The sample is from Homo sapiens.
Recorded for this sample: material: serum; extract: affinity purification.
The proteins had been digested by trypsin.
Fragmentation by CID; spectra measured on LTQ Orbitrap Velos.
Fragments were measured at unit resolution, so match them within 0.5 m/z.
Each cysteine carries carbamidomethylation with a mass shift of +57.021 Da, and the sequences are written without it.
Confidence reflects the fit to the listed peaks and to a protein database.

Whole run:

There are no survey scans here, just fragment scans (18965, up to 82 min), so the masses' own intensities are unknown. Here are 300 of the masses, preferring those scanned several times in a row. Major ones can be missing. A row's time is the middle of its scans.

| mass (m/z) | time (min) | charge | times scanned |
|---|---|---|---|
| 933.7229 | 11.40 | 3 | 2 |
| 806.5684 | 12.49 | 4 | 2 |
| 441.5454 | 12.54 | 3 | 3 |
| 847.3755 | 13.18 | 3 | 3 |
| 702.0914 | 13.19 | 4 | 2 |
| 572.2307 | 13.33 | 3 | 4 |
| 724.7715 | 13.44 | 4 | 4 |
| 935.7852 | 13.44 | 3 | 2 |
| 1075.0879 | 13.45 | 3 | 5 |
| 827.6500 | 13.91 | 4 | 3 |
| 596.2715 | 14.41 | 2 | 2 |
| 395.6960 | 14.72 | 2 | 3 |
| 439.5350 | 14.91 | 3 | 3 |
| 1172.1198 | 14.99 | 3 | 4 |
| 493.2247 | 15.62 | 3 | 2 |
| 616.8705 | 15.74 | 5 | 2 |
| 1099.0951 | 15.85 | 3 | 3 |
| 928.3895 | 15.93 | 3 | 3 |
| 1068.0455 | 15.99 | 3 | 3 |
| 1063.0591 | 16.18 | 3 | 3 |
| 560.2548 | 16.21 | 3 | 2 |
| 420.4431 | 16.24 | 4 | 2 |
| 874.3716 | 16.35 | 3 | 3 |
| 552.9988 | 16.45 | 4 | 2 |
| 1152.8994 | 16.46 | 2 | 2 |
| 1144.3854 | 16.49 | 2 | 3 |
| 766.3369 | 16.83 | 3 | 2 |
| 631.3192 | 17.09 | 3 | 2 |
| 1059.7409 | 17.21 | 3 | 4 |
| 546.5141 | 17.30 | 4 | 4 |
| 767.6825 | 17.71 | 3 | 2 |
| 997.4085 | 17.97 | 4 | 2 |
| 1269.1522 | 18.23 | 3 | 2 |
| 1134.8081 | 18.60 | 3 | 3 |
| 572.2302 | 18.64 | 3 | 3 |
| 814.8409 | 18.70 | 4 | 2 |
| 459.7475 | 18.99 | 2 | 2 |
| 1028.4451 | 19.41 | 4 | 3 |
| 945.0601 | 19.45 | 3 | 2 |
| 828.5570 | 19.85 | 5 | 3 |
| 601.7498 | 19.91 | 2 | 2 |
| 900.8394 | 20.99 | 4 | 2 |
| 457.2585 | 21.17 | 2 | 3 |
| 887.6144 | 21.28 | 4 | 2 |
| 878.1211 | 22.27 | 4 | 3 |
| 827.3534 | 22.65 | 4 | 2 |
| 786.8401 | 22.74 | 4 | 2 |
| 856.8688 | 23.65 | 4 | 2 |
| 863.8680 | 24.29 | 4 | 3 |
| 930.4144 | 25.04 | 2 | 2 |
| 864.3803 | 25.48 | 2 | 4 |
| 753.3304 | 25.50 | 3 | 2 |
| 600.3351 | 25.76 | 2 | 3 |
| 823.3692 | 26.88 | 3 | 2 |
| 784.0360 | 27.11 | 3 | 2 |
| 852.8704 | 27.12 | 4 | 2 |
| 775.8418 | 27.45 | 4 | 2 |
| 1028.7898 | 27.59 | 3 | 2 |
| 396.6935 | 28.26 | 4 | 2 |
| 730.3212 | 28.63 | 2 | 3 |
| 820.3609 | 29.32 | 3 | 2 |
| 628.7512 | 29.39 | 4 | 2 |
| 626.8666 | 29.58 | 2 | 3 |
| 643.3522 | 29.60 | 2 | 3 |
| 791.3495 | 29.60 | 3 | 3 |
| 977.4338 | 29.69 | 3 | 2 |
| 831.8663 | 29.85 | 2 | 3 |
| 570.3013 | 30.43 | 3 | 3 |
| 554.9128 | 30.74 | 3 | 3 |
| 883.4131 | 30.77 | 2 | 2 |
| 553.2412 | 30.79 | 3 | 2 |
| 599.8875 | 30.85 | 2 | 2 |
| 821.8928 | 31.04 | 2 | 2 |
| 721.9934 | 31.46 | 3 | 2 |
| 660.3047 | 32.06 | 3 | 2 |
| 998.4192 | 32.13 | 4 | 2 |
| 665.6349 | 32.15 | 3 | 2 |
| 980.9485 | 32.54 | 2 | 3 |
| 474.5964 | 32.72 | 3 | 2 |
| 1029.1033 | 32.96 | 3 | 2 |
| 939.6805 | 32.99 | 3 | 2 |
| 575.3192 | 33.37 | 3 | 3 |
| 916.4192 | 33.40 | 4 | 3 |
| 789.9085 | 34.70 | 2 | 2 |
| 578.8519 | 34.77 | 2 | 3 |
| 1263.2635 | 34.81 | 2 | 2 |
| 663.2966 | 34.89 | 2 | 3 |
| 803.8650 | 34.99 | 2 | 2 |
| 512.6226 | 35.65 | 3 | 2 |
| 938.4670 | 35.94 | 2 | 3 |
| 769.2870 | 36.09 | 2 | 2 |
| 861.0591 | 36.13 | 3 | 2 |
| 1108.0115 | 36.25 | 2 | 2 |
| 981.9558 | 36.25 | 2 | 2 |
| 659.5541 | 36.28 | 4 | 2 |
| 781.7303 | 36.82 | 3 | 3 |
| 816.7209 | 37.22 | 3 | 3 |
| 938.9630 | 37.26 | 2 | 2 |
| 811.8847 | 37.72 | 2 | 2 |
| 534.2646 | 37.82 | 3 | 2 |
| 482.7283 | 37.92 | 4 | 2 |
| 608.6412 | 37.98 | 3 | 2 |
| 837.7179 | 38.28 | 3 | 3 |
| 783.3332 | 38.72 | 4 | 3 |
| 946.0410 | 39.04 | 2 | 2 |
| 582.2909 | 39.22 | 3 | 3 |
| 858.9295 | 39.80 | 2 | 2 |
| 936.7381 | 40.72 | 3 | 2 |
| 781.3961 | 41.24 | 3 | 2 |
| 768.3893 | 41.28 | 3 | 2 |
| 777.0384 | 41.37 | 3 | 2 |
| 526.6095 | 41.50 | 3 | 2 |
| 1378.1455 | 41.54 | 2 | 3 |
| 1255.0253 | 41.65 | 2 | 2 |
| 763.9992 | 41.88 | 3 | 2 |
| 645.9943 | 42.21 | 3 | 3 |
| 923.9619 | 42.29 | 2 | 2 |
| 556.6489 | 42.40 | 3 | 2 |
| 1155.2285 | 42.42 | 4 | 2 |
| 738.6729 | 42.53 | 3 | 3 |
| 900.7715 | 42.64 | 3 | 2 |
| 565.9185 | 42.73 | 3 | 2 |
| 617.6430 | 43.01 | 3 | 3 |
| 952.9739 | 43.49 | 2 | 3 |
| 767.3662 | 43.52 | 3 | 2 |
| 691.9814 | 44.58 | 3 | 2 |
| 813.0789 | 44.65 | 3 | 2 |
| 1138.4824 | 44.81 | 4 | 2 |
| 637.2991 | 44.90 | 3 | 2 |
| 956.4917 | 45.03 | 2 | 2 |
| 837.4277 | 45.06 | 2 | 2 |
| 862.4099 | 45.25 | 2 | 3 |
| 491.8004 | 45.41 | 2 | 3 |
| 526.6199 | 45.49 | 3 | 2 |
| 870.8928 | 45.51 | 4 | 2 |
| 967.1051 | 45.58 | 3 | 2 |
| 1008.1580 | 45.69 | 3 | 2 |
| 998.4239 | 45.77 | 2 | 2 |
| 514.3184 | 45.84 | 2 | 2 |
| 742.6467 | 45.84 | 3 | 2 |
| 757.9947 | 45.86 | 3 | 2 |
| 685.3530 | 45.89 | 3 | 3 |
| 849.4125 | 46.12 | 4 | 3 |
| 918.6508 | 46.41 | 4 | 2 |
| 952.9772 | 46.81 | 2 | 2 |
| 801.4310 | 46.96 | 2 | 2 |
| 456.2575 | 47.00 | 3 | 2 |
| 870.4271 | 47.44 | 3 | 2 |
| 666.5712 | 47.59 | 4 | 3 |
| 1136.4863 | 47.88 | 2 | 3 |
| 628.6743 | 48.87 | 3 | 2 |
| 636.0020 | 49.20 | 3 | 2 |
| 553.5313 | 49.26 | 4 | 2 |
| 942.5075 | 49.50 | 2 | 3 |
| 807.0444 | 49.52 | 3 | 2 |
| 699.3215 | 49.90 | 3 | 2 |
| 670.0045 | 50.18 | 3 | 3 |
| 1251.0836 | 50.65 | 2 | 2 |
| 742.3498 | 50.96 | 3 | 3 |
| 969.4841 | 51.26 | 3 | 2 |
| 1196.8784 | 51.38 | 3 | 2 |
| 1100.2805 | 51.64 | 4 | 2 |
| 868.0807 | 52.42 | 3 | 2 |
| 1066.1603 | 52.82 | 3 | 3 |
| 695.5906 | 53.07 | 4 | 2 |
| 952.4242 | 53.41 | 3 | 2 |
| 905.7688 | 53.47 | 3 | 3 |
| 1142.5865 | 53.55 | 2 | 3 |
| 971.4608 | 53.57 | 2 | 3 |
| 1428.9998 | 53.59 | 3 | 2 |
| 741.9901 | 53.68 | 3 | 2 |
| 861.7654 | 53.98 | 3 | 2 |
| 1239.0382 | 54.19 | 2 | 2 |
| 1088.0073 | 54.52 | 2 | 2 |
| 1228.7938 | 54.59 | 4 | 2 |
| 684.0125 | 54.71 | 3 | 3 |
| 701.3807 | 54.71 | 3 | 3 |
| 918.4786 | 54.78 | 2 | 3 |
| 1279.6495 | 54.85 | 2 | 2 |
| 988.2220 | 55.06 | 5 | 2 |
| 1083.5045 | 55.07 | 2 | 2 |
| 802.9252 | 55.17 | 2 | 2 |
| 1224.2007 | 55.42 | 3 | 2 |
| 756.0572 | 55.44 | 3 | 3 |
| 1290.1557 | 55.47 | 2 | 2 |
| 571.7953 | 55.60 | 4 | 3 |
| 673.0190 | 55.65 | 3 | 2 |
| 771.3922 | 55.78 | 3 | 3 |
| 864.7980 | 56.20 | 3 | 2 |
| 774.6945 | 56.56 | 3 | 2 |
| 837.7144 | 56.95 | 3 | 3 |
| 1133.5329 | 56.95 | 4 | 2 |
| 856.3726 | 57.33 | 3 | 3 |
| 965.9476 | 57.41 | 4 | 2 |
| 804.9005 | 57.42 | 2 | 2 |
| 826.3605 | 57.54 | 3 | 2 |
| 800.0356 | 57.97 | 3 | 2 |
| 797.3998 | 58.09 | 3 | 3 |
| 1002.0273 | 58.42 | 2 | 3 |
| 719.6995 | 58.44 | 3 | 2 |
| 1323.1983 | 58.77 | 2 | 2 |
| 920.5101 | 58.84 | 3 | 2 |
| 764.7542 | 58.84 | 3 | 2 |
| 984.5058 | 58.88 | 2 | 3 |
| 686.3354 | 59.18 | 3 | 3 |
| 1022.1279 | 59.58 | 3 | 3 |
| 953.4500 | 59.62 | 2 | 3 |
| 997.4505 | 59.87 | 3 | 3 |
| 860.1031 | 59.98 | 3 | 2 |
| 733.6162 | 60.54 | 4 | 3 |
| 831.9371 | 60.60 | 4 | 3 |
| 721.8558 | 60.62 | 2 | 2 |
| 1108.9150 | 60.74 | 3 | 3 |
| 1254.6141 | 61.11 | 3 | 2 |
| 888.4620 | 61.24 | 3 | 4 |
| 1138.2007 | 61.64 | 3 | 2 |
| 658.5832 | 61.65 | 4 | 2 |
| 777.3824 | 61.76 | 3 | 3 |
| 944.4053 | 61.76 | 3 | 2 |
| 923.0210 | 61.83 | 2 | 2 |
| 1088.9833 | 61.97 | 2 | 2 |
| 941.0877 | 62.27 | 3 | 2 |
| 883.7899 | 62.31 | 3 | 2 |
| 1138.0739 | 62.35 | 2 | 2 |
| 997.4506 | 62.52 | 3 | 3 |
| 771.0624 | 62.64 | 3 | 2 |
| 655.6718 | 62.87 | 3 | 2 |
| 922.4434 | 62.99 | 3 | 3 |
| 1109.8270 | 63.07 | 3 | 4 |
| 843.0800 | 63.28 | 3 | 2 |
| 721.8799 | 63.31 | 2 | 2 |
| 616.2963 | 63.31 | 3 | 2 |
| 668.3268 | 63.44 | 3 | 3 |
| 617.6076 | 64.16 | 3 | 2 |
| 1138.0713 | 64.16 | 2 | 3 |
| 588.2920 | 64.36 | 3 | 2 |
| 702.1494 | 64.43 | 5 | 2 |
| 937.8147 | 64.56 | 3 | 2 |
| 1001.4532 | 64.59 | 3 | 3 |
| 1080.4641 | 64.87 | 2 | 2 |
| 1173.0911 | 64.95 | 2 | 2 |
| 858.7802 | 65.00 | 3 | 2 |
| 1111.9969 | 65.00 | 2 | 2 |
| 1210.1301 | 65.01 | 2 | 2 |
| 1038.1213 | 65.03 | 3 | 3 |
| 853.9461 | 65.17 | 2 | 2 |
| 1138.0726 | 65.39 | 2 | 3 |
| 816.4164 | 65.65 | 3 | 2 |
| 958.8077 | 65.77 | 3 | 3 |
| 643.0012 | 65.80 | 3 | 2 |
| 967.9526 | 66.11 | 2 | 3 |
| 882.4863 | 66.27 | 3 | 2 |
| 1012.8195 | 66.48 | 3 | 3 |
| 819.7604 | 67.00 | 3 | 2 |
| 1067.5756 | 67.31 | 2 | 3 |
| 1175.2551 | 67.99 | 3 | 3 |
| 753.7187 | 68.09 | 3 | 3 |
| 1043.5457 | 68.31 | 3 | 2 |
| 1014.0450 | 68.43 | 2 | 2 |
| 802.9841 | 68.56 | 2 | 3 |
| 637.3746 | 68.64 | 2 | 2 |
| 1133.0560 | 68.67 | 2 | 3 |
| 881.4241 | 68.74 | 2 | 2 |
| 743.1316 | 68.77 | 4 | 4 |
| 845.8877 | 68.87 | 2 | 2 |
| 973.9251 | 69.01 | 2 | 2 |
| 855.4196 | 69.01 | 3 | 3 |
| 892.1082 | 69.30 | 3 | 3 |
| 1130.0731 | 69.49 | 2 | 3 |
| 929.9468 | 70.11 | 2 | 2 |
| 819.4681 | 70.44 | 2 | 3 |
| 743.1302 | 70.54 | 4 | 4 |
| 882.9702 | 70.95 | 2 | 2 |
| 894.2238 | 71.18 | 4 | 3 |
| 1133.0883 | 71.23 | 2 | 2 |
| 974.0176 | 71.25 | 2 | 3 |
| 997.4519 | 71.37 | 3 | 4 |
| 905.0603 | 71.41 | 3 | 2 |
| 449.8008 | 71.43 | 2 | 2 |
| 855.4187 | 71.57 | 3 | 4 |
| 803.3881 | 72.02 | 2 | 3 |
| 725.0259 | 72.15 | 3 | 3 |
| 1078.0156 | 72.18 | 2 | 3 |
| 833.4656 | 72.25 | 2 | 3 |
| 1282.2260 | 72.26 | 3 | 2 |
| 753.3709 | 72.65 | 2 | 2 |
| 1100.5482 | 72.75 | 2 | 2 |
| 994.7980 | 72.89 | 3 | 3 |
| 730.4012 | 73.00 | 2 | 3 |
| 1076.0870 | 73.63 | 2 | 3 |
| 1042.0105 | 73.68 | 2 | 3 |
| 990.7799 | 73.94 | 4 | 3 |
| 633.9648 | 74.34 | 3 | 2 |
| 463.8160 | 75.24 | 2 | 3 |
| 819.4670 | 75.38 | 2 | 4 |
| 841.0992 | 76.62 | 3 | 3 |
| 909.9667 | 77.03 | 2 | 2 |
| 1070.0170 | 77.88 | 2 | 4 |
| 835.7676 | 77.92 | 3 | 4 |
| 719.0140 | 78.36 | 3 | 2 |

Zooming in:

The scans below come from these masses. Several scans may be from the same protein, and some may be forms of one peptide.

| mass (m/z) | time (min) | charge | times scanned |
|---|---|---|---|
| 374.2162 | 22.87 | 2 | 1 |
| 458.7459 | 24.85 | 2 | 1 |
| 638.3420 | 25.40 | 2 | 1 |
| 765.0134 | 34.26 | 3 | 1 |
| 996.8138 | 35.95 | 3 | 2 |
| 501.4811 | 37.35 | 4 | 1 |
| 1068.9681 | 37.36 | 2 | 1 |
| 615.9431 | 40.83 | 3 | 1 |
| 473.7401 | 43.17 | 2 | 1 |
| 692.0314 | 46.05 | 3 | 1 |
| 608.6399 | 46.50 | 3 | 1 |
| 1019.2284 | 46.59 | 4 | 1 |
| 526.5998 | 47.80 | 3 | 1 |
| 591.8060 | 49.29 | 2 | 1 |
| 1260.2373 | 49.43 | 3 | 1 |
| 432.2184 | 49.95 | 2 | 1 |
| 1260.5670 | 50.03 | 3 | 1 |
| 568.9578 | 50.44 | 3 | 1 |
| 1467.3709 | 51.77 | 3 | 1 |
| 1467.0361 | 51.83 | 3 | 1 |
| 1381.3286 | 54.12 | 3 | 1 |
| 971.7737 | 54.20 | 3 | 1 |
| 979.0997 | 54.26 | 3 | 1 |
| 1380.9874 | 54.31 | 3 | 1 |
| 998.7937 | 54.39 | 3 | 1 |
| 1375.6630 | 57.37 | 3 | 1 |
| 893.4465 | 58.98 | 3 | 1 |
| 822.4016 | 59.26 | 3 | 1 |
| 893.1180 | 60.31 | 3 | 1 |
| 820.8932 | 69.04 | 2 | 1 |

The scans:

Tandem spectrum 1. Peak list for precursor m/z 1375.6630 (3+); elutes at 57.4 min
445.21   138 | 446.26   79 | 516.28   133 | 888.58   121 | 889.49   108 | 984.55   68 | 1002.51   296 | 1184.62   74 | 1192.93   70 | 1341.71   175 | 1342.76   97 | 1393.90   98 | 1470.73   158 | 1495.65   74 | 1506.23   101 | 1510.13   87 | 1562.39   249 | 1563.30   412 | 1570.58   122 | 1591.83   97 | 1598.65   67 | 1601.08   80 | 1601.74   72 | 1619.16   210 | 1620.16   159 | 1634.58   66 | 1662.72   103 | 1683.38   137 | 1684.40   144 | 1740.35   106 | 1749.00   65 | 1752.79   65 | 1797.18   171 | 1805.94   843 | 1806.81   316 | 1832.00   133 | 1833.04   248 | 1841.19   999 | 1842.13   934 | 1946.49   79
Peak assignments:
  1841.19 b31^2
  1002.51 b9
  1619.16 b27^2
  1341.71 b12
  1470.73 b13
  445.21 y4
  1683.38 b28^2
  516.28 y5
  1832.00 b31-H2O^2
  888.58 y8
  1342.76 b12 M+1
  1184.62 b20^2
  984.55 b9-H2O
  1598.65 b14
  1749.00 b29^2
Peptide matches:
#1 ESQDKTLSLPELEQQQEQQQEQQQEQVQMLAPLES (confidence 0.90)

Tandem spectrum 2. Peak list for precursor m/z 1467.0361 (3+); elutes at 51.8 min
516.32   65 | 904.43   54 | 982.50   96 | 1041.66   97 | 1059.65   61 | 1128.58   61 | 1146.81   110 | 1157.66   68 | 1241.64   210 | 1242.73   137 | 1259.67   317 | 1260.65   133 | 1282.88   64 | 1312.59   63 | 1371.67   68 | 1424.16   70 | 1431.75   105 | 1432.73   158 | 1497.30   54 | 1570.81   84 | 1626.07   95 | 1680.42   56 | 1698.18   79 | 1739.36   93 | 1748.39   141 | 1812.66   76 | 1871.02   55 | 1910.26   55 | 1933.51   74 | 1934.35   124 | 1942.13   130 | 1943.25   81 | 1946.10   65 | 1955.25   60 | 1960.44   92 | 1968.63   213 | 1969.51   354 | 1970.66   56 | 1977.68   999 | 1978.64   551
Peak assignments:
  1977.68 b33^2
  1259.67 b11
  1968.63 b33-H2O^2
  1241.64 b11-H2O
  1432.73 b24-H2O^2
  1242.73 b11-H2O M+1
  1942.13 b32^2
  1146.81 b10
  1431.75 b36^3
  1041.66 b9-H2O
  1570.81 a14
  1698.18 b28^2
  1371.67 y12-NH3
  516.32 y5
  1128.58 b10-H2O
  1059.65 b9
  904.43 y8
Peptide matches:
#1 EKESQDKTLSLPELEQQQEQQQEQQQEQVQM(ox)LAPLES selected as M+1 (confidence 0.55)

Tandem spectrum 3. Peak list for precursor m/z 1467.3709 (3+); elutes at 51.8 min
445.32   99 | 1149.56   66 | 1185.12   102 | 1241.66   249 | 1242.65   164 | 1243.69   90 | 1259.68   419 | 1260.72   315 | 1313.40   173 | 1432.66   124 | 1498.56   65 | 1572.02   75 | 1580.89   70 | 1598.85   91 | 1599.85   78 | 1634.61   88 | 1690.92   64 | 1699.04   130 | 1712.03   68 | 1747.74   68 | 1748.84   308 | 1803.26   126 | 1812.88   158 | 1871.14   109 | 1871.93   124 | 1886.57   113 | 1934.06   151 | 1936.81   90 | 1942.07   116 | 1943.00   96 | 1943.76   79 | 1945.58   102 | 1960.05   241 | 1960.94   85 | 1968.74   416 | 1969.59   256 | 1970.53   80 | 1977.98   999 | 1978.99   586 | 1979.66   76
Peak assignments:
  1259.68 b11
  1968.74 b33-H2O^2
  1241.66 b11-H2O
  1313.40 b22^2
  1242.65 b11-H2O M+1
  1803.26 b30-H2O^2 or b30-NH3^2
  1432.66 b24-H2O^2
  1942.07 b32^2
  1185.12 b20^2
  445.32 y4
  1598.85 b14
  1634.61 b27^2
  1599.85 b14 M+1
  1580.89 b14-H2O
  1747.74 b29^2
Peptide matches:
#1 EKESQDKTLSLPELEQQQEQQQEQQQEQVQM(ox)LAPLES selected as M+2 (confidence 0.65)

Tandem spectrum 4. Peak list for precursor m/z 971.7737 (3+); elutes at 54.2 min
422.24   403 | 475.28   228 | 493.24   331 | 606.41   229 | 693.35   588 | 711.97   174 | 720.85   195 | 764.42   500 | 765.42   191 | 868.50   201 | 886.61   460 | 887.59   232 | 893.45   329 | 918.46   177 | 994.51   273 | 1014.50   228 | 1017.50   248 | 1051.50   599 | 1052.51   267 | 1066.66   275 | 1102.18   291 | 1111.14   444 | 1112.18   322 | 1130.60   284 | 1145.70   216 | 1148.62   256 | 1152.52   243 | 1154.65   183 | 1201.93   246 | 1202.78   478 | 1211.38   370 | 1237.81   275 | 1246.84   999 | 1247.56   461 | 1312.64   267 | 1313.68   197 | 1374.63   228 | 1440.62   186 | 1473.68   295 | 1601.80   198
Peak assignments:
  1246.84 b25^2
  1051.50 y10
  693.35 y6
  764.42 y7
  886.61 b10
  1111.14 b22^2
  422.24 y3
  1211.38 b24^2
  493.24 y4
  893.45 y8
  1473.68 b15
  1102.18 b22-H2O^2
  1130.60 b12
  1066.66 b21-H2O^2
  1237.81 b25-H2O^2
  994.51 y9
  1052.51 y10 M+1
  1312.64 y12 or y25^2
  1017.50 b11
  1152.52 y11
  887.59 b10 M+1
  606.41 y5
  475.28 b5
  1374.63 b14
  1014.50 y18^2
  1145.70 b23-H2O^2
  868.50 b10-H2O
  1601.80 b16
  720.85 y13^2
  765.42 y7 M+1
  1440.62 y13
  1154.65 b23^2
Peptide matches:
#1 AAFGQGSGPIMLDEVQCTGTEASLADCK (confidence 0.99)

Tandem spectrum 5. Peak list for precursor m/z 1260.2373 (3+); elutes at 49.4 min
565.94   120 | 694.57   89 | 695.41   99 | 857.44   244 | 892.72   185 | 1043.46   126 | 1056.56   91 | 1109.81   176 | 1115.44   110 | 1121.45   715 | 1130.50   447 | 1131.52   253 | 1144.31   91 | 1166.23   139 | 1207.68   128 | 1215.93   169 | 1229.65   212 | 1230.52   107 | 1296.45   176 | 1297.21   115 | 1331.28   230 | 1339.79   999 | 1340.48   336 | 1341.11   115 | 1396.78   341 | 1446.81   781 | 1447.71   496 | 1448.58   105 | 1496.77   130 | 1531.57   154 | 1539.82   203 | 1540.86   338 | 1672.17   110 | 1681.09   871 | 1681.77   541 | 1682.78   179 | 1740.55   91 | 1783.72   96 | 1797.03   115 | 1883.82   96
Peak assignments:
  1339.79 y24^2
  1681.09 y31^2
  1446.81 y26^2
  1121.45 y31^3
  1130.50 y9
  1396.78 y25^2
  1131.52 y9 M+1
  857.44 y7
  1331.28 y24-H2O^2
  1229.65 y10
  1296.45 y23^2
  1166.23 y21^2
  1496.77 y27^2
  1207.68 y22-H2O^2
  1043.46 y8 or y18^2
  565.94 y9^2
  1797.03 y34^2
  1672.17 y31-H2O^2
  1230.52 y10 M+1
  1883.82 y16
  694.57 y6
Peptide matches:
#1 SVSGSPGQSVTISCTGTSSDVGGYN(deam)YVSWYQQHPGK (confidence 0.65)
#2 SVSGSPGQSVTISCTGTSSDVGGYNYVSWYQ(deam)QHPGK (confidence 0.10)
#3 SVSGSPGQSVTISCTGTSSDVGGYNYVSWYQQ(deam)HPGK (confidence 0.05)

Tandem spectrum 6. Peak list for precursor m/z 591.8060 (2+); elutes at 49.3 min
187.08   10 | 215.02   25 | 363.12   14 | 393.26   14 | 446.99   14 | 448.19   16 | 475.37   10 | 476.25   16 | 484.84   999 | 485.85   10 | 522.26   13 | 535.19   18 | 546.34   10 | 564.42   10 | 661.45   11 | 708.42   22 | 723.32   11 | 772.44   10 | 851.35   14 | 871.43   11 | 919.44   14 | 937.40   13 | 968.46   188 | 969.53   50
Peak assignments:
  484.84 y8^2
  968.46 y8
  969.53 y8 M+1
  215.02 b2
  708.42 y6
  393.26 y3
  522.26 y4
  937.40 b8
  546.34 b5
Peptide matches:
#1 LTPYADEFKV (confidence 0.99)

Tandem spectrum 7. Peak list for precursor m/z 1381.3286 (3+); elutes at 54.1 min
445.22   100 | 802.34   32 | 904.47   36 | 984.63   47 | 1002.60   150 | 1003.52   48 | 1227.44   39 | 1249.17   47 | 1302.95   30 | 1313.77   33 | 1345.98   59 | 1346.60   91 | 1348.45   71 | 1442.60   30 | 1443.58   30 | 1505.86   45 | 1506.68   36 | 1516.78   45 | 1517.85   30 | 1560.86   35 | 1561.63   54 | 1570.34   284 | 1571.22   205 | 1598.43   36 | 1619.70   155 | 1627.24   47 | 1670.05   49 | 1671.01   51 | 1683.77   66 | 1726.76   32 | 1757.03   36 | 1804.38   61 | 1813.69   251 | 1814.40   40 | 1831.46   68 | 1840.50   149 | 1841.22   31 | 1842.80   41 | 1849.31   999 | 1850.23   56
Peak assignments:
  1849.31 b31^2
  1813.69 b30^2
  1619.70 b27^2
  1002.60 b9
  445.22 y4
  1804.38 b30-H2O^2
  1249.17 b21^2
  1516.78 y13
  1505.86 b25^2
  904.47 y8
  1560.86 b26-H2O^2
  802.34 b7
  1726.76 b15
  1517.85 y13 M+1
Peptide matches:
#1 ESQDKTLSLPELEQQQEQQQEQQQEQVQM(ox)LAPLES selected as M+1 (confidence 0.35)
#2 ESQDKTLSLPELEQQQEQQQEQ(deam)QQEQVQM(ox)LAPLES (confidence 0.10)
#3 ESQDKTLSLPELEQQQEQQQEQQQEQ(deam)VQM(ox)LAPLES (confidence 0.10)
#4 ESQDKTLSLPELEQQQEQQQEQQQ(deam)EQVQM(ox)LAPLES (confidence 0.05)

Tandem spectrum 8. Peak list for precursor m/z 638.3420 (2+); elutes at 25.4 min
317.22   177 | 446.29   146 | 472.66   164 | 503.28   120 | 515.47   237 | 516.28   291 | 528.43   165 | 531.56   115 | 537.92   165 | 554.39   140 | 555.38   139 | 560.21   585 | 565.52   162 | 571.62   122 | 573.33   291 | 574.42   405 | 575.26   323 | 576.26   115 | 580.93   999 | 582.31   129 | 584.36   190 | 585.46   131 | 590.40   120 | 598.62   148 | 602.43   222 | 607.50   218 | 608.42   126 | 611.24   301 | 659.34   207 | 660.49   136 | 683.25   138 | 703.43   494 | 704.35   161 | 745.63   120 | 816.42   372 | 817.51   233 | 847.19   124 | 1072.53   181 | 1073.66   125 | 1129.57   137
Peak assignments:
  580.93 y10^2
  703.43 y6
  816.42 y7
  575.26 y5
  573.33 b5
  817.51 y7 M+1
  1072.53 b9
  317.22 y3
  565.52 b10^2
  704.35 y6 M+1
  446.29 y4
  1129.57 b10
  1073.66 y9
  576.26 y5 M+1
Peptide matches:
#1 DSEKLKEEIGK (confidence 0.99)

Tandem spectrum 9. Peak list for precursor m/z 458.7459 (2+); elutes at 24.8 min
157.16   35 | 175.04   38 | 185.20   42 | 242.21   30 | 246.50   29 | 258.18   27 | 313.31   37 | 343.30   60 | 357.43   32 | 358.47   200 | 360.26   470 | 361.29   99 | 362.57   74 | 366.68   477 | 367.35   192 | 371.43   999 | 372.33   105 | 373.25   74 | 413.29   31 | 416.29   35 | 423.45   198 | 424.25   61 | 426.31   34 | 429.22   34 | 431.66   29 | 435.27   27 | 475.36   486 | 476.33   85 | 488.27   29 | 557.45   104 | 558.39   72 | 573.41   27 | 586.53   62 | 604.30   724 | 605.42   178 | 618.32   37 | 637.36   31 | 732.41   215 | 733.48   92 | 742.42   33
Peak assignments:
  360.26 y3
  358.47 b3
  557.45 b5
  361.29 y3 M+1
  175.04 y1
  157.16 y1-H2O
  429.22 b4
  742.42 b7
  488.27 y4
Peptide matches:
#1 ELDAKQGR (confidence 0.45)

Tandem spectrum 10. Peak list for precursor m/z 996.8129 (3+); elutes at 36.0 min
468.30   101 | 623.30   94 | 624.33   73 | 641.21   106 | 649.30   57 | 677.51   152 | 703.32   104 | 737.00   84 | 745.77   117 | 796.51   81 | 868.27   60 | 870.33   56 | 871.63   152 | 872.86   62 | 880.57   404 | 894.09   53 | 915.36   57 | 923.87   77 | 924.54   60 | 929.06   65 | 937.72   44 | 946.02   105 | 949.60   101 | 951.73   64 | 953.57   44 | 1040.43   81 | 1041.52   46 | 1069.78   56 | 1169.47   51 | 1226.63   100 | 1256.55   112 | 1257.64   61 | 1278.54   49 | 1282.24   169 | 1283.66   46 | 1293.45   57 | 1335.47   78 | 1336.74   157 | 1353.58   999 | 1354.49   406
Peak assignments:
  1353.58 b12
  1354.49 b12 M+1
  1336.74 y11
  677.51 b12^2
  1256.55 b11
  1040.43 b9
  796.51 a7
  1257.64 b11 M+1
  1293.45 b23^2
  1169.47 b10
  1041.52 b9 M+1
  953.57 b8
Peptide matches:
#1 LNELCHGESESPAN(deam)LLGLIYDEETKR (confidence 0.20)
#2 FMVDIACGM(ox)EYLSSRNFIHRDLAAR (confidence 0.15)

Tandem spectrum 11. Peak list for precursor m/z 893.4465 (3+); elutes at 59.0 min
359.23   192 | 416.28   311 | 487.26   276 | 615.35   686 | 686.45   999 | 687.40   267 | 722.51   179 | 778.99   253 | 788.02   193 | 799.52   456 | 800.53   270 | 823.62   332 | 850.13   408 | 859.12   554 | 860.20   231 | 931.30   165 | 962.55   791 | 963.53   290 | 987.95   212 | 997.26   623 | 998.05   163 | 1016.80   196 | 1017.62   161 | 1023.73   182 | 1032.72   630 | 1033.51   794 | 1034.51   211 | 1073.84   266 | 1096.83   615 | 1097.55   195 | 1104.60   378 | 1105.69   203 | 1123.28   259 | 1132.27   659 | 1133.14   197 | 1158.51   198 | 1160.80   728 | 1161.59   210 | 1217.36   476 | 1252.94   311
Peak assignments:
  686.45 y7
  1033.51 y10
  962.55 y9
  1160.80 b24^2
  615.35 y6
  1132.27 y22^2 or b23^2
  1032.72 b21^2
  997.26 b20^2
  1096.83 b22^2
  859.12 b18^2
  1217.36 b25^2
  799.52 y8
  1104.60 y11
  823.62 b17^2
  416.28 y4
  1252.94 b26^2
  963.53 y9 M+1
  487.26 y5
  800.53 y8 M+1
  687.40 y7 M+1
  1123.28 b23-H2O^2 or y22-H2O^2
  778.99 b16-H2O^2
  987.95 b20-H2O^2
  1034.51 y10 M+1
  1105.69 y11 M+1
  1158.51 b12
  788.02 b16^2
  359.23 y3
  1023.73 b21-H2O^2
  722.51 b15^2
Peptide matches:
#1 GGTLSMPKDEAAN(deam)GLMAAYLAQAGLAR (confidence 0.90)

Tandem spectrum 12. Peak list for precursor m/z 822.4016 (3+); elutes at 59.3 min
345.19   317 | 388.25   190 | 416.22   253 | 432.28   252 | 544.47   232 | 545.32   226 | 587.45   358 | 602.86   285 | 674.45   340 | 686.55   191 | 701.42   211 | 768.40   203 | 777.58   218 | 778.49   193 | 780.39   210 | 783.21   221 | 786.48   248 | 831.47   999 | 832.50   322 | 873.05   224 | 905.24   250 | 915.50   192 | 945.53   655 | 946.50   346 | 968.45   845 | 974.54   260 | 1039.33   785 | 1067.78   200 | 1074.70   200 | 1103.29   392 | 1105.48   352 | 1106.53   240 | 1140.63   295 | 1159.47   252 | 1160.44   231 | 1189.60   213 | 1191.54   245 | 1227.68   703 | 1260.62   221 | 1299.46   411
Peak assignments:
  831.47 y8
  1039.33 b21^2
  945.53 y9
  1103.29 b23^2
  587.45 y6
  1105.48 b12
  946.50 y9 M+1
  832.50 y8 M+1
  602.86 b13^2
  416.22 y8^2
  1159.47 b24^2
  1106.53 b12 M+1
  544.47 b12-H2O^2
  1260.62 y12
  1189.60 y11
  780.39 y15^2
  1074.70 y10
  1067.78 b22^2
  388.25 y4
Peptide matches:
#1 VSN(deam)GAGTMSVSLVADENPFAQGALK selected as M+1 (confidence 0.90)

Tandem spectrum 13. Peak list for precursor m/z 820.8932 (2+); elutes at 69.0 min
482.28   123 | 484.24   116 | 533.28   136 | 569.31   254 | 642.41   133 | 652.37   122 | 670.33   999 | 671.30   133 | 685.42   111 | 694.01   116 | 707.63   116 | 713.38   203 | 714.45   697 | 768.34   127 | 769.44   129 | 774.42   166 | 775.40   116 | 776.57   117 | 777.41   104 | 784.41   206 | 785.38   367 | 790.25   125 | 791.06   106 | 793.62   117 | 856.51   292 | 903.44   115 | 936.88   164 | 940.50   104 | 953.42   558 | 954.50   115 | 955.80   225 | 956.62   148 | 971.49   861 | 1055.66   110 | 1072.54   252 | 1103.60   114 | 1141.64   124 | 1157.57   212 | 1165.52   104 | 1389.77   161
Peak assignments:
  670.33 y6 or b5
  971.49 y9
  953.42 b8-H2O
  785.38 b6
  856.51 y8
  569.31 y5
  1072.54 b9
  1157.57 y10
  642.41 a5
  769.44 y7
  768.34 b6-NH3
  482.28 y4
  652.37 b5-H2O or y6-H2O
  694.01 y12^2
  484.24 b4
Peptide matches:
#1 (fo)-LLDNWDSVTSTFSK (confidence 0.85)

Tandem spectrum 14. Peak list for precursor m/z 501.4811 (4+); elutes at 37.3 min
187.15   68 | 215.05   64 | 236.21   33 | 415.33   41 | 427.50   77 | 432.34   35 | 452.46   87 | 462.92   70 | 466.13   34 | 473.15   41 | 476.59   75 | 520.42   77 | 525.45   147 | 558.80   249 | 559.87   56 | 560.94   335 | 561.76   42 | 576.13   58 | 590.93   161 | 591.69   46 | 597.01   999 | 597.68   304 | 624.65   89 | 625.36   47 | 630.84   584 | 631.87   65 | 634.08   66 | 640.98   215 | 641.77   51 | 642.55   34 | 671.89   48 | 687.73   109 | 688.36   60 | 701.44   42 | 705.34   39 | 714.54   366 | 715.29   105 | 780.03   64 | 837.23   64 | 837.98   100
Peak assignments:
  597.01 y15^3
  630.84 y16^3
  714.54 y12^2
  560.94 y10^2
  558.80 y14^3
  640.98 y11^2
  525.45 y9^2
  187.15 a2
  215.05 b2
  780.03 y13^2
  576.13 b5
  701.44 y6
  415.33 y7^2
Peptide matches:
#1 ITDN(deam)MFCAGYKPDEGKR (confidence 0.95)

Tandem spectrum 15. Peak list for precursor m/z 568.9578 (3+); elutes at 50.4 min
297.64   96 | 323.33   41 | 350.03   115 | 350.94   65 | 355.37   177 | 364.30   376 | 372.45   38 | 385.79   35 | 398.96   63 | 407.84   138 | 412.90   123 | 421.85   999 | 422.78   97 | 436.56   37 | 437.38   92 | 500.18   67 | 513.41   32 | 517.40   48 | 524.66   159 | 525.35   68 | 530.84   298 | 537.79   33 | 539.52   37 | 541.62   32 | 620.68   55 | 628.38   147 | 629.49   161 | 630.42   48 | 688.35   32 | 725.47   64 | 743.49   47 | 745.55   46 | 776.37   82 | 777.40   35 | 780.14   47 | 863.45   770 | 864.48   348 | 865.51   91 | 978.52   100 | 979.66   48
Peak assignments:
  421.85 b7^2
  863.45 y7
  364.30 b6^2
  864.48 y7 M+1
  355.37 b6-H2O^2
  629.49 y5
  628.38 b5
  412.90 b7-H2O^2
  978.52 y8
  776.37 y6
  500.18 b4
  630.42 y5 M+1
  979.66 y8 M+1
  780.14 b13^2
  539.52 y9^2
  777.40 y6 M+1
Peptide matches:
#1 DLRDKVN(deam)SFFSTFK (confidence 0.95)

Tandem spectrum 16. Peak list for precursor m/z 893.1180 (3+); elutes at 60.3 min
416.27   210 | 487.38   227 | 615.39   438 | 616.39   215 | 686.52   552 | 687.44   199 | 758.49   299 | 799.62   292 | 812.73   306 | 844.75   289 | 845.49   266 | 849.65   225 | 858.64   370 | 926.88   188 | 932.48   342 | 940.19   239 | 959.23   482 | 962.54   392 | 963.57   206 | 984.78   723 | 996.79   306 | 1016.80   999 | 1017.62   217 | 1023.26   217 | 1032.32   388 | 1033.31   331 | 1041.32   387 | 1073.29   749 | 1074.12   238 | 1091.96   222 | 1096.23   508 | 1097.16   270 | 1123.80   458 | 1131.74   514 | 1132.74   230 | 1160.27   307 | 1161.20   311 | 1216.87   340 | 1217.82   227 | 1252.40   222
Relative to scan 11, the neutral mass is about 0.99 Da lighter. Recurring here: that scan's b20^2, b21^2, b25^2, y5, y6, y7, y8 and y9.
Peak assignments:
  686.52 y7
  1131.74 y22^2 or b23^2
  1096.23 b22^2
  615.39 y6
  962.54 y9
  1032.32 b21^2
  858.64 b18^2
  1216.87 b25^2
  1160.27 b24^2
  996.79 b20^2
  799.62 y8
  940.19 b19^2
  487.38 y5
  1252.40 b26^2
  1023.26 b21-H2O^2
  616.39 y6 M+1
  416.27 y4 or b5
  963.57 y9 M+1
  687.44 y7 M+1
Peptide matches:
#1 GGTLSMPKDEAANGLMAAYLAQAGLAR (confidence 0.99)

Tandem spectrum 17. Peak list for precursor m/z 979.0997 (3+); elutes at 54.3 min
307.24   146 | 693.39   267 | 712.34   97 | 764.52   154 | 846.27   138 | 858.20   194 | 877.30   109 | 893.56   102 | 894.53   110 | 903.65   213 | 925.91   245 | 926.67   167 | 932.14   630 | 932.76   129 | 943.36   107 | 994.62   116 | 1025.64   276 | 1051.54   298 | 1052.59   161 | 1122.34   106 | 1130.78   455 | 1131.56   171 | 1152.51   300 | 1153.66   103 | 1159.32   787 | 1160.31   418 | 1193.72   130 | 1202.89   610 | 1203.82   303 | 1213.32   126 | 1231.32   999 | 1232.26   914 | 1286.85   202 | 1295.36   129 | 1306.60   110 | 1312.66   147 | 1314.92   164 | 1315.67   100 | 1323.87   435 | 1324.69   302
Relative to scan 4, the neutral mass is about 21.98 Da heavier. The peaks in common include scan 4's y6, y7, y8, y9, y10 and y11. Moved by the same mass, divided by the ion's charge: scan 4's b22^2 to 1122.34, y18^2 to 1025.64.
Peak assignments:
  1231.32 y23^2
  1159.32 y21^2
  1202.89 y22^2
  1130.78 y20^2
  1323.87 y25^2
  1152.51 y11
  1051.54 y10
  1025.64 y18^2
  693.39 y6
  903.65 y16^2
  1052.59 y10 M+1
  764.52 y7
  1312.66 y12
  307.24 y2
  846.27 y15^2
  1193.72 y22-H2O^2
  1295.36 y24^2
  1213.32 b24-H2O^2
  994.62 y9
  894.53 y16-H2O^2
  943.36 b18^2
  1122.34 b22^2
  1153.66 y11 M+1
  893.56 y8
Peptide matches:
#1 AAFGQGSGPIMLDEVQCTGTEASLADCK with a sodium ion in place of a proton (+21.982 Da) (unlocalised) (confidence 0.90)

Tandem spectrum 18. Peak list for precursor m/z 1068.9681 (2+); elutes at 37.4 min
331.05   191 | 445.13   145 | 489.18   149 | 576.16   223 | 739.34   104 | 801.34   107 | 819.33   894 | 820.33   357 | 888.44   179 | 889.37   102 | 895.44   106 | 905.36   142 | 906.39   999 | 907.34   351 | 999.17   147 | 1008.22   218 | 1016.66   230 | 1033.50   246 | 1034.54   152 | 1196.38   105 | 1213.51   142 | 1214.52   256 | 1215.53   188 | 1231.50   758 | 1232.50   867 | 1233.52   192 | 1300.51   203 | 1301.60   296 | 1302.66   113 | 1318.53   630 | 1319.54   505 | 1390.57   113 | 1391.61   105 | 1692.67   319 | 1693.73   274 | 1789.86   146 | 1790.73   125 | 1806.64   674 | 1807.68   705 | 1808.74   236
Peak assignments:
  906.39 y8
  819.33 y7
  1232.50 y10
  1231.50 b10
  1807.68 b15 M+1
  1806.64 b15
  1318.53 b11
  1319.54 b11 M+1
  820.33 y7 M+1
  907.34 y8 M+1
  1692.67 b14
  1301.60 b11-NH3
  1693.73 b14 M+1
  1214.52 b10-NH3 or y10-H2O
  1016.66 b17^2
  1300.51 b11-H2O
  1233.52 y10 M+1
  331.05 y3
  888.44 b8-NH3 or y8-H2O
  445.13 y4
  905.36 b8
  1213.51 b10-H2O
  1390.57 y12
  1302.66 b11-NH3 M+1
  801.34 y7-H2O
  1391.61 y12 M+1
Peptide matches:
#1 FNKNNEGTYYSPNYNPQS (confidence 0.90)

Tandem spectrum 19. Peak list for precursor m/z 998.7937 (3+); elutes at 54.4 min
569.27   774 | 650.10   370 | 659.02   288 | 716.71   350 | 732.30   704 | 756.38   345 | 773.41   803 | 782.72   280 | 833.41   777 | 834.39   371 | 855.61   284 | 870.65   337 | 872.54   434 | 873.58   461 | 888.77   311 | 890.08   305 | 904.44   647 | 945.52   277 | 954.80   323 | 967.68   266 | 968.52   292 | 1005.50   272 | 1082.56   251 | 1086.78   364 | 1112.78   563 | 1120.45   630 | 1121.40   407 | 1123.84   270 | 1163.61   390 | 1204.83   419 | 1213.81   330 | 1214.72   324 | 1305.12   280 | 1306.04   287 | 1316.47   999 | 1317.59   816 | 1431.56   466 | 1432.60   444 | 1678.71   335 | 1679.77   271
Peak assignments:
  1316.47 y11
  1317.59 y11 M+1
  773.41 b7
  833.41 y6
  569.27 y4
  732.30 y5
  904.44 y7
  1120.45 y9
  1431.56 y12
  1432.60 y12 M+1
  872.54 b8
  1121.40 y9 M+1
  834.39 y6 M+1
  1086.78 b10
  716.71 b13^2 or y12^2
  1678.71 b15
  1213.81 b22^2
  954.80 y16^2
  888.77 b16^2
  968.52 b9-NH3
  659.02 y11^2
  855.61 b8-NH3
  782.72 b14^2
  1005.50 y8 or y17^2
  1679.77 b15 M+1
  1123.84 b21-NH3^2
  967.68 b9-H2O
Peptide matches:
#1 DTSKNQVVLTMTNMDPVDTATYYCAR (confidence 0.99)

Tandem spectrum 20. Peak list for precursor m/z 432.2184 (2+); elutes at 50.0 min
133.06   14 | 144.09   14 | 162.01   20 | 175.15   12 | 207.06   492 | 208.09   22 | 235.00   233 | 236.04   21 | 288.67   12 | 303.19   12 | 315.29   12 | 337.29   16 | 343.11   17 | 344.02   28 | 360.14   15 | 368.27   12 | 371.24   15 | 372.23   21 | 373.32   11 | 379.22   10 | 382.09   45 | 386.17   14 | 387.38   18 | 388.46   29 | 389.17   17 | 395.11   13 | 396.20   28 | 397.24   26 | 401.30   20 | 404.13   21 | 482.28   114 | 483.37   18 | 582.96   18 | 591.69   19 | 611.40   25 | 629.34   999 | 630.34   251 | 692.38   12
Peak assignments:
  629.34 y5
  207.06 a2
  630.34 y5 M+1
  235.00 b2
  482.28 y4
  382.09 b3
  611.40 y5-H2O
  483.37 y4 M+1
Peptide matches:
#1 SFFSTFK (confidence 0.95)

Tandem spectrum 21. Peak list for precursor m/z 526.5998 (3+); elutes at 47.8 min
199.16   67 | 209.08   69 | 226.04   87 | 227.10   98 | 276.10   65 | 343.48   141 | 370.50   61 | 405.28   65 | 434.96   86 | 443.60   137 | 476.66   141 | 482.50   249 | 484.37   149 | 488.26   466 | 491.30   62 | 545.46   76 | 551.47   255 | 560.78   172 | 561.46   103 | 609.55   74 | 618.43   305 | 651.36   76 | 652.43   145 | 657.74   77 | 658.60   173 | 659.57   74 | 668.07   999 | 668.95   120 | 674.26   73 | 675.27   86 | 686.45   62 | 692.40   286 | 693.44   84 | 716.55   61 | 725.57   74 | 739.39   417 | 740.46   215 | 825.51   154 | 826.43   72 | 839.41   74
Peak assignments:
  668.07 y11^2
  488.26 y12^3
  739.39 y6
  618.43 y10^2
  692.40 b6
  551.47 y4
  740.46 y6 M+1
  560.78 y9^2
  652.43 y5
  343.48 b3
  227.10 b2-NH3
  434.96 y7-H2O^2 or b11^3
  693.44 b6 M+1
  545.46 b5
  609.55 y10-H2O^2
  839.41 b7
  276.10 y2
  716.55 b12^2
  370.50 y6^2
Peptide matches:
#1 DKVN(deam)SFFSTFKEK (confidence 0.98)

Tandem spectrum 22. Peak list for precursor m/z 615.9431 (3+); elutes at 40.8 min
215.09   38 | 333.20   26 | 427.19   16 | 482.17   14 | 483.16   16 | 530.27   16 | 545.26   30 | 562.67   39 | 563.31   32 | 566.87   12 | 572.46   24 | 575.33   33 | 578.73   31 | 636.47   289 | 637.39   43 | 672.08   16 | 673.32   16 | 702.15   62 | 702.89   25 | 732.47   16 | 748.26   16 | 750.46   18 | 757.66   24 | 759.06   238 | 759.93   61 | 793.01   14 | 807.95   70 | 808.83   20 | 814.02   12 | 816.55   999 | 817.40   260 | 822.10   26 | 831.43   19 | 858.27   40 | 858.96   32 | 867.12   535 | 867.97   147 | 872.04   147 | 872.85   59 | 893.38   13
Compared with scan 14, the neutral mass is about 157.09 Da lighter. Shared peaks include that scan's b2. Shifted by that mass, divided by the ion's charge: that scan's y11^2 to 562.67 (y10^2 here), y12^2 to 636.47 (y11^2 here).
Peak assignments:
  816.55 y14^2
  867.12 y15^2
  636.47 y11^2
  759.06 y13^2
  702.15 y12^2
  562.67 y10^2
  215.09 b2
  575.33 b5
  545.26 y5
  822.10 b14^2
  333.20 y3
  757.66 b13^2
Peptide matches:
#1 ITDNMFCAGYKPDEGK (confidence 0.99)

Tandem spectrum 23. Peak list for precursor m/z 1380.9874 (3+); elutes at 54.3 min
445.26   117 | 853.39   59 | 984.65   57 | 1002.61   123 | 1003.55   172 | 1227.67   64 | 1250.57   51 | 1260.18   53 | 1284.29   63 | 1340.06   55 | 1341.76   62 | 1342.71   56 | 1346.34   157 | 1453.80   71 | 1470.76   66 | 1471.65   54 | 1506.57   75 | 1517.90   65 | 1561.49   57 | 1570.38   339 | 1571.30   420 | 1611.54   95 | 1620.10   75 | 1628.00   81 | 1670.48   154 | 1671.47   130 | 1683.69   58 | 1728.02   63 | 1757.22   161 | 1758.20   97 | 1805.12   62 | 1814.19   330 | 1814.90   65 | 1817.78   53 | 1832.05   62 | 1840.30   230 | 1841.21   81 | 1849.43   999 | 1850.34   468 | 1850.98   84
Against scan 1, this peptide measures about 15.97 Da heavier. Shared peaks include that scan's b9, b12, b13, b28^2 and y4. Shifted by that mass, divided by the ion's charge: that scan's b29^2 to 1757.22.
Peak assignments:
  1840.30 b31-H2O^2 or b31-NH3^2
  1003.55 y9
  1757.22 b29^2
  1670.48 y28^2
  1002.61 b9
  445.26 y4
  1453.80 b13-NH3
  1470.76 b13
  1341.76 b12
  1683.69 b28^2
  984.65 b9-H2O
  1342.71 b12 M+1
  1471.65 b13 M+1
Peptide matches:
#1 ESQDKTLSLPELEQQQEQQQEQQQEQVQM(ox)LAPLES (confidence 0.90)

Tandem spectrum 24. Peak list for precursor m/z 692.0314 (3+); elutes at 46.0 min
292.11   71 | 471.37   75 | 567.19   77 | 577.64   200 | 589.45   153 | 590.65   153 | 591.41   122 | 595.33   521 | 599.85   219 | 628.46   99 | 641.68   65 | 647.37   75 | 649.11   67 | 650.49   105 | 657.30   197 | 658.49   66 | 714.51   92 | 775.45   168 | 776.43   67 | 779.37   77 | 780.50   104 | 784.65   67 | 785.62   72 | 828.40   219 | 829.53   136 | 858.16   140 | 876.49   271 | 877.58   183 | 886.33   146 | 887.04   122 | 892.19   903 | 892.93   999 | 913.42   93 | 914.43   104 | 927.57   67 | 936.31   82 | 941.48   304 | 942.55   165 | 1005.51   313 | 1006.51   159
Peak assignments:
  1005.51 y9
  941.48 b9
  876.49 y8
  599.85 b11^2
  828.40 b8
  657.30 b6
  877.58 y8 M+1
  775.45 y7
  942.55 b9 M+1
  1006.51 y9 M+1
  589.45 y6
  886.33 b16^2
  650.49 b12^2
  714.51 b7
  936.31 b17^2
  567.19 y10^2
  776.43 y7 M+1
  658.49 b6 M+1
Peptide matches:
#1 GRVTGWGNLKETWTANVGK (confidence 0.99)

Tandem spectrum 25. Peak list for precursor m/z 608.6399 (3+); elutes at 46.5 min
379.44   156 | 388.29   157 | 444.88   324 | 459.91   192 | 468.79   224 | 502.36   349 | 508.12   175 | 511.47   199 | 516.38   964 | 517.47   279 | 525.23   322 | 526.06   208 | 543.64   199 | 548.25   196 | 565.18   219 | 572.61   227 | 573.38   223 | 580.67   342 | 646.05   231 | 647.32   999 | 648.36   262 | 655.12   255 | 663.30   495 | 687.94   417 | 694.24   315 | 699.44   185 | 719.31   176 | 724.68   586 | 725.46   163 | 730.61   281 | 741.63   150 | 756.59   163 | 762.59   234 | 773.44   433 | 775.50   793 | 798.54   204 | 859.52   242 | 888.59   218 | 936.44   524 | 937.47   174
Peak assignments:
  647.32 y5
  516.38 y4
  775.50 y6
  936.44 b8
  773.44 b7
  444.88 y7^2
  525.23 b9^2
  517.47 y4 M+1
  648.36 y5 M+1
  655.12 b11^2
  646.05 b11-H2O^2
  468.79 b8^2
  888.59 y7
  459.91 b8-H2O^2
  937.47 b8 M+1
  388.29 y6^2
Peptide matches:
#1 DNSKNTLYLQMNNLR (confidence 0.90)

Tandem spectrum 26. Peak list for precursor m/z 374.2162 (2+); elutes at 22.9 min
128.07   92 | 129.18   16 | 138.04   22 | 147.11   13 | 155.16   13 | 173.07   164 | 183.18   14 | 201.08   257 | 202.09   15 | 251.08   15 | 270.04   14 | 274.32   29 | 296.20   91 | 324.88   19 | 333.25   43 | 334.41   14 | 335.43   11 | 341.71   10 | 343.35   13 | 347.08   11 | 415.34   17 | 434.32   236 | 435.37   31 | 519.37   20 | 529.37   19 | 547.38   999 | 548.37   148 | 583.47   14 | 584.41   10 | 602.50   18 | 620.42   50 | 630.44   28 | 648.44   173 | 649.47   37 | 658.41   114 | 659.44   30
Peak assignments:
  547.38 y5
  201.08 b2
  434.32 y4
  648.44 y6
  173.07 a2
  548.37 y5 M+1
  296.20 b3-H2O
  333.25 y3
  649.47 y6 M+1
  435.37 y4 M+1
  274.32 y5^2
  630.44 y6-H2O
Peptide matches:
#1 VTITADK (confidence 0.99)

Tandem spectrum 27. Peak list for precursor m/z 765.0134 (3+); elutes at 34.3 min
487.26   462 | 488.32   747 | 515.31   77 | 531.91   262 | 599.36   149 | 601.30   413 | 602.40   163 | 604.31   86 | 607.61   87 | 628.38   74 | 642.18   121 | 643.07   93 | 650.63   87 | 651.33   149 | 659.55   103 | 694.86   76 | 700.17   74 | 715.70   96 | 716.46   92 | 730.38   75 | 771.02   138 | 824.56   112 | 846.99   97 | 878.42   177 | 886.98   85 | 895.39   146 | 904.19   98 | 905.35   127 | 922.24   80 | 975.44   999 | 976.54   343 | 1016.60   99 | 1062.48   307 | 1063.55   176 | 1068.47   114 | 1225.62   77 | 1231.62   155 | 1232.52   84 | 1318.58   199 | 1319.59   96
Relative to scan 18, the neutral mass is about 156.10 Da heavier. Shared peaks include that scan's b8, b10 and b11. Moved by the same mass: that scan's y3 to 487.26 (y4 here), y4 to 601.30 (y5 here), y7 to 975.44 (y8 here), y8 to 1062.48 (y9 here).
Peak assignments:
  975.44 y8
  488.32 y8^2
  487.26 y4
  601.30 y5
  976.54 y8 M+1
  1062.48 y9
  531.91 y9^2
  1318.58 b11
  878.42 y7
  1063.55 y9 M+1
  602.40 y5 M+1
  1231.62 b10
  905.35 b8
  1068.47 b9
  1016.60 y17^2 or b17^2
  904.19 b15^2
  846.99 b14^2
  1319.59 b11 M+1
  604.31 y10-H2O^2
  1232.52 b10 M+1
  1225.62 y10
  694.86 y11^2
  730.38 b6-NH3
Peptide matches:
#1 FNKNNEGTYYSPNYNPQSR (confidence 0.99)

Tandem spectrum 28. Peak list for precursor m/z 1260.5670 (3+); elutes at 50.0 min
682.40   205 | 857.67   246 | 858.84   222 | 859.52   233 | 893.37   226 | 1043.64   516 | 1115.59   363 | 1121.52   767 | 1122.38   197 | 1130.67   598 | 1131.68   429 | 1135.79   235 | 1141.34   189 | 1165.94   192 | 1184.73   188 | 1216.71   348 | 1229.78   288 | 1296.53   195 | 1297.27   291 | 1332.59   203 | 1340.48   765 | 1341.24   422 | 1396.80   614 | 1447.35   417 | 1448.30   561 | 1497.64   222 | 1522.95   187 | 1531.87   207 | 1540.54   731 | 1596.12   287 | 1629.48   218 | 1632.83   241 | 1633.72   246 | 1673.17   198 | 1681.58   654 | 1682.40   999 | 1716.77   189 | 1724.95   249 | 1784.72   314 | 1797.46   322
Peak assignments:
  1121.52 y31^3
  1340.48 y24^2
  1540.54 y28^2
  1681.58 y31^2
  1396.80 y25^2
  1130.67 y9
  1043.64 y8
  1131.68 y9 M+1
  1447.35 y26^2
  1216.71 y22^2
  1784.72 y15
  1229.78 y10
  1724.95 y32^2
  857.67 y7
  1632.83 y30^2
  893.37 y15^2
  682.40 b8-H2O
  1296.53 y23^2
  1165.94 y21^2
Peptide matches:
#1 SVSGSPGQSVTISCTGTSSDVGGYN(deam)YVSWYQQHPGK selected as M+1 (confidence 0.65)
#2 SVSGSPGQSVTISCTGTSSDVGGYNYVSWYQ(deam)QHPGK selected as M+1 (confidence 0.15)

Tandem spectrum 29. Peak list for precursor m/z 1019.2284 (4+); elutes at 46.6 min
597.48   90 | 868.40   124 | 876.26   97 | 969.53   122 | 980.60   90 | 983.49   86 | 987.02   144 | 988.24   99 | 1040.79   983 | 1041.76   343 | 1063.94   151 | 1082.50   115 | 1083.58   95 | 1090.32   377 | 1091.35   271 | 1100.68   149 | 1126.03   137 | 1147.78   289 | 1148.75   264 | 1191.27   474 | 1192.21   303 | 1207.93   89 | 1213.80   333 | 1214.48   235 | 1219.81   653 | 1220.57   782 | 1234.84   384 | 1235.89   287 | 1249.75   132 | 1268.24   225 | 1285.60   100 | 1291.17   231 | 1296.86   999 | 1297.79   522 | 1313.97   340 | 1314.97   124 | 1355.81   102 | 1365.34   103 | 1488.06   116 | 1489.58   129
Peak assignments:
  1296.86 y37^3
  1040.79 y18^2
  1219.81 y34^3
  1191.27 y21^2
  1234.84 y22^2
  1090.32 y19^2
  1313.97 y24^2
  1147.78 y20^2
  1100.68 b12
  868.40 b10-H2O
  969.53 b11-H2O
  1488.06 y27^2
  1082.50 b12-H2O
  1285.60 y23^2
  876.26 y24^3
  597.48 y6
  983.49 y16^2
Peptide matches:
#1 SVSGSPGQSVTISCTGTSSDVGGYNYVSWYQQHPGKAPK (confidence 0.90)

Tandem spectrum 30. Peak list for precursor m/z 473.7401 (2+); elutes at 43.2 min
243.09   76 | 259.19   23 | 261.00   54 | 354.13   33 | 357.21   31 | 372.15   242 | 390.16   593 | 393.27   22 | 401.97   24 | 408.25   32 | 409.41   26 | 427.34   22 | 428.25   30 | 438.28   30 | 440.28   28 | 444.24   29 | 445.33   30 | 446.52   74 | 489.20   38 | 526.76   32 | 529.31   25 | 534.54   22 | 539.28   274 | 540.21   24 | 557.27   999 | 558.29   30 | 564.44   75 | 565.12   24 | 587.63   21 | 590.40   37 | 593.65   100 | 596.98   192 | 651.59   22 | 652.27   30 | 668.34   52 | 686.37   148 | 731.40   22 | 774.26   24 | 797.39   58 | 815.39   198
Peak assignments:
  557.27 b5
  390.16 y3
  539.28 b5-H2O
  372.15 y3-H2O
  815.39 b7
  686.37 b6
  243.09 y2-H2O
  797.39 b7-H2O
  668.34 b6-H2O
  489.20 y4
  590.40 y5
  357.21 b3
  558.29 b5 M+1
  440.28 b4-H2O
  529.31 a5
Peptide matches:
#1 IDQTVEEL (confidence 0.99)

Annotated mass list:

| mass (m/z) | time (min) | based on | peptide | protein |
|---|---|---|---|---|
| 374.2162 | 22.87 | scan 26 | VTITADK | IGHV1-69 (or a close relative) |
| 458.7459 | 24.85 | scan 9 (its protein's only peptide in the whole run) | ELDAKQGR (only a guess) | ASAH1, if the peptide is right (rests on one peptide) |
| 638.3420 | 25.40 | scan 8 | DSEKLKEEIGK | APOA4 |
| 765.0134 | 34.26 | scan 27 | FNKNNEGTYYSPNYNPQSR | CP |
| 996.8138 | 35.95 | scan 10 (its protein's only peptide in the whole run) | LNELCHGESESPAN(deam)LLGLIYDEETKR (only a guess) | UNC80, if the peptide is right (rests on one peptide) |
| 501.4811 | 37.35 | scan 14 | ITDN(deam)MFCAGYKPDEGKR | F2 |
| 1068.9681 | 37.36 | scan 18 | FNKNNEGTYYSPNYNPQS | CP |
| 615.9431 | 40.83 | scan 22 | ITDNMFCAGYKPDEGK | F2 |
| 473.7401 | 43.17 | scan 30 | IDQTVEEL | APOA4 |
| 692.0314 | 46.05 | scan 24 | GRVTGWGNLKETWTANVGK | F2 |
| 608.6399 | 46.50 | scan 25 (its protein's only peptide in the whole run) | DNSKNTLYLQMNNLR | IGHV3-38 (rests on one peptide) |
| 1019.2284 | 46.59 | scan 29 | SVSGSPGQSVTISCTGTSSDVGGYNYVSWYQQHPGKAPK | IGLV2-11 |
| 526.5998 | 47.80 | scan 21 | DKVN(deam)SFFSTFKEK | APOA4 |
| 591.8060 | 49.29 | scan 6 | LTPYADEFKV | APOA4 |
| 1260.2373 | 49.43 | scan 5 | SVSGSPGQSVTISCTGTSSDVGGYN(deam)YVSWYQQHPGK (uncertain) | IGLV2-11, if the peptide is right |
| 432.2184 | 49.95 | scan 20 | SFFSTFK | APOA4 |
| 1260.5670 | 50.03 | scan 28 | SVSGSPGQSVTISCTGTSSDVGGYN(deam)YVSWYQQHPGK selected as M+1 (uncertain) | IGLV2-11, if the peptide is right |
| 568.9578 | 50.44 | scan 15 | DLRDKVN(deam)SFFSTFK | APOA4 |
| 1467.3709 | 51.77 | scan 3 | EKESQDKTLSLPELEQQQEQQQEQQQEQVQM(ox)LAPLES selected as M+2 (uncertain) | APOA4, if the peptide is right |
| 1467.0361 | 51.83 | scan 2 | EKESQDKTLSLPELEQQQEQQQEQQQEQVQM(ox)LAPLES selected as M+1 (uncertain) | APOA4, if the peptide is right |
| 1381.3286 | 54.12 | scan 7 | ESQDKTLSLPELEQQQEQQQEQQQEQVQM(ox)LAPLES selected as M+1 (only a guess) | APOA4, if the peptide is right |
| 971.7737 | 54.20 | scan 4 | AAFGQGSGPIMLDEVQCTGTEASLADCK | LGALS3BP |
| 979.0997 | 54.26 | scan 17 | AAFGQGSGPIMLDEVQCTGTEASLADCK + a sodium ion in place of a proton (+21.982 Da) (site open) | LGALS3BP |
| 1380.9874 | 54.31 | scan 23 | ESQDKTLSLPELEQQQEQQQEQQQEQVQM(ox)LAPLES | APOA4 |
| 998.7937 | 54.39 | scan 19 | DTSKNQVVLTMTNMDPVDTATYYCAR | IGHV2-70D (or a close relative) |
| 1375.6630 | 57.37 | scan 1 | ESQDKTLSLPELEQQQEQQQEQQQEQVQMLAPLES | APOA4 |
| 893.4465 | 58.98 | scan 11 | GGTLSMPKDEAAN(deam)GLMAAYLAQAGLAR | COLEC11 |
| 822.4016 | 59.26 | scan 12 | VSN(deam)GAGTMSVSLVADENPFAQGALK selected as M+1 | GSN |
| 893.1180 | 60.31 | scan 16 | GGTLSMPKDEAANGLMAAYLAQAGLAR | COLEC11 |
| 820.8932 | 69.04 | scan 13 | (fo)-LLDNWDSVTSTFSK | APOA1 |

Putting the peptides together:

- Scans 1, 6, 8, 15, 20, 21, 23 and 30: 7 peptides of Apolipoprotein A-IV (APOA4, P06727). These scans cover residues 94-104, 201-210, 212-219 and 346-396 of its 396 residues. Scans 2, 3 and 7 may belong here too.
- Scans 14, 22 and 24: 3 peptides of Prothrombin (F2, P00734). These scans cover residues 499-517 and 544-560 of its 622 residues.
- Scans 18 and 27: 2 peptides of Ceruloplasmin (CP, P00450). These scans cover residues 482-500 of its 1065 residues.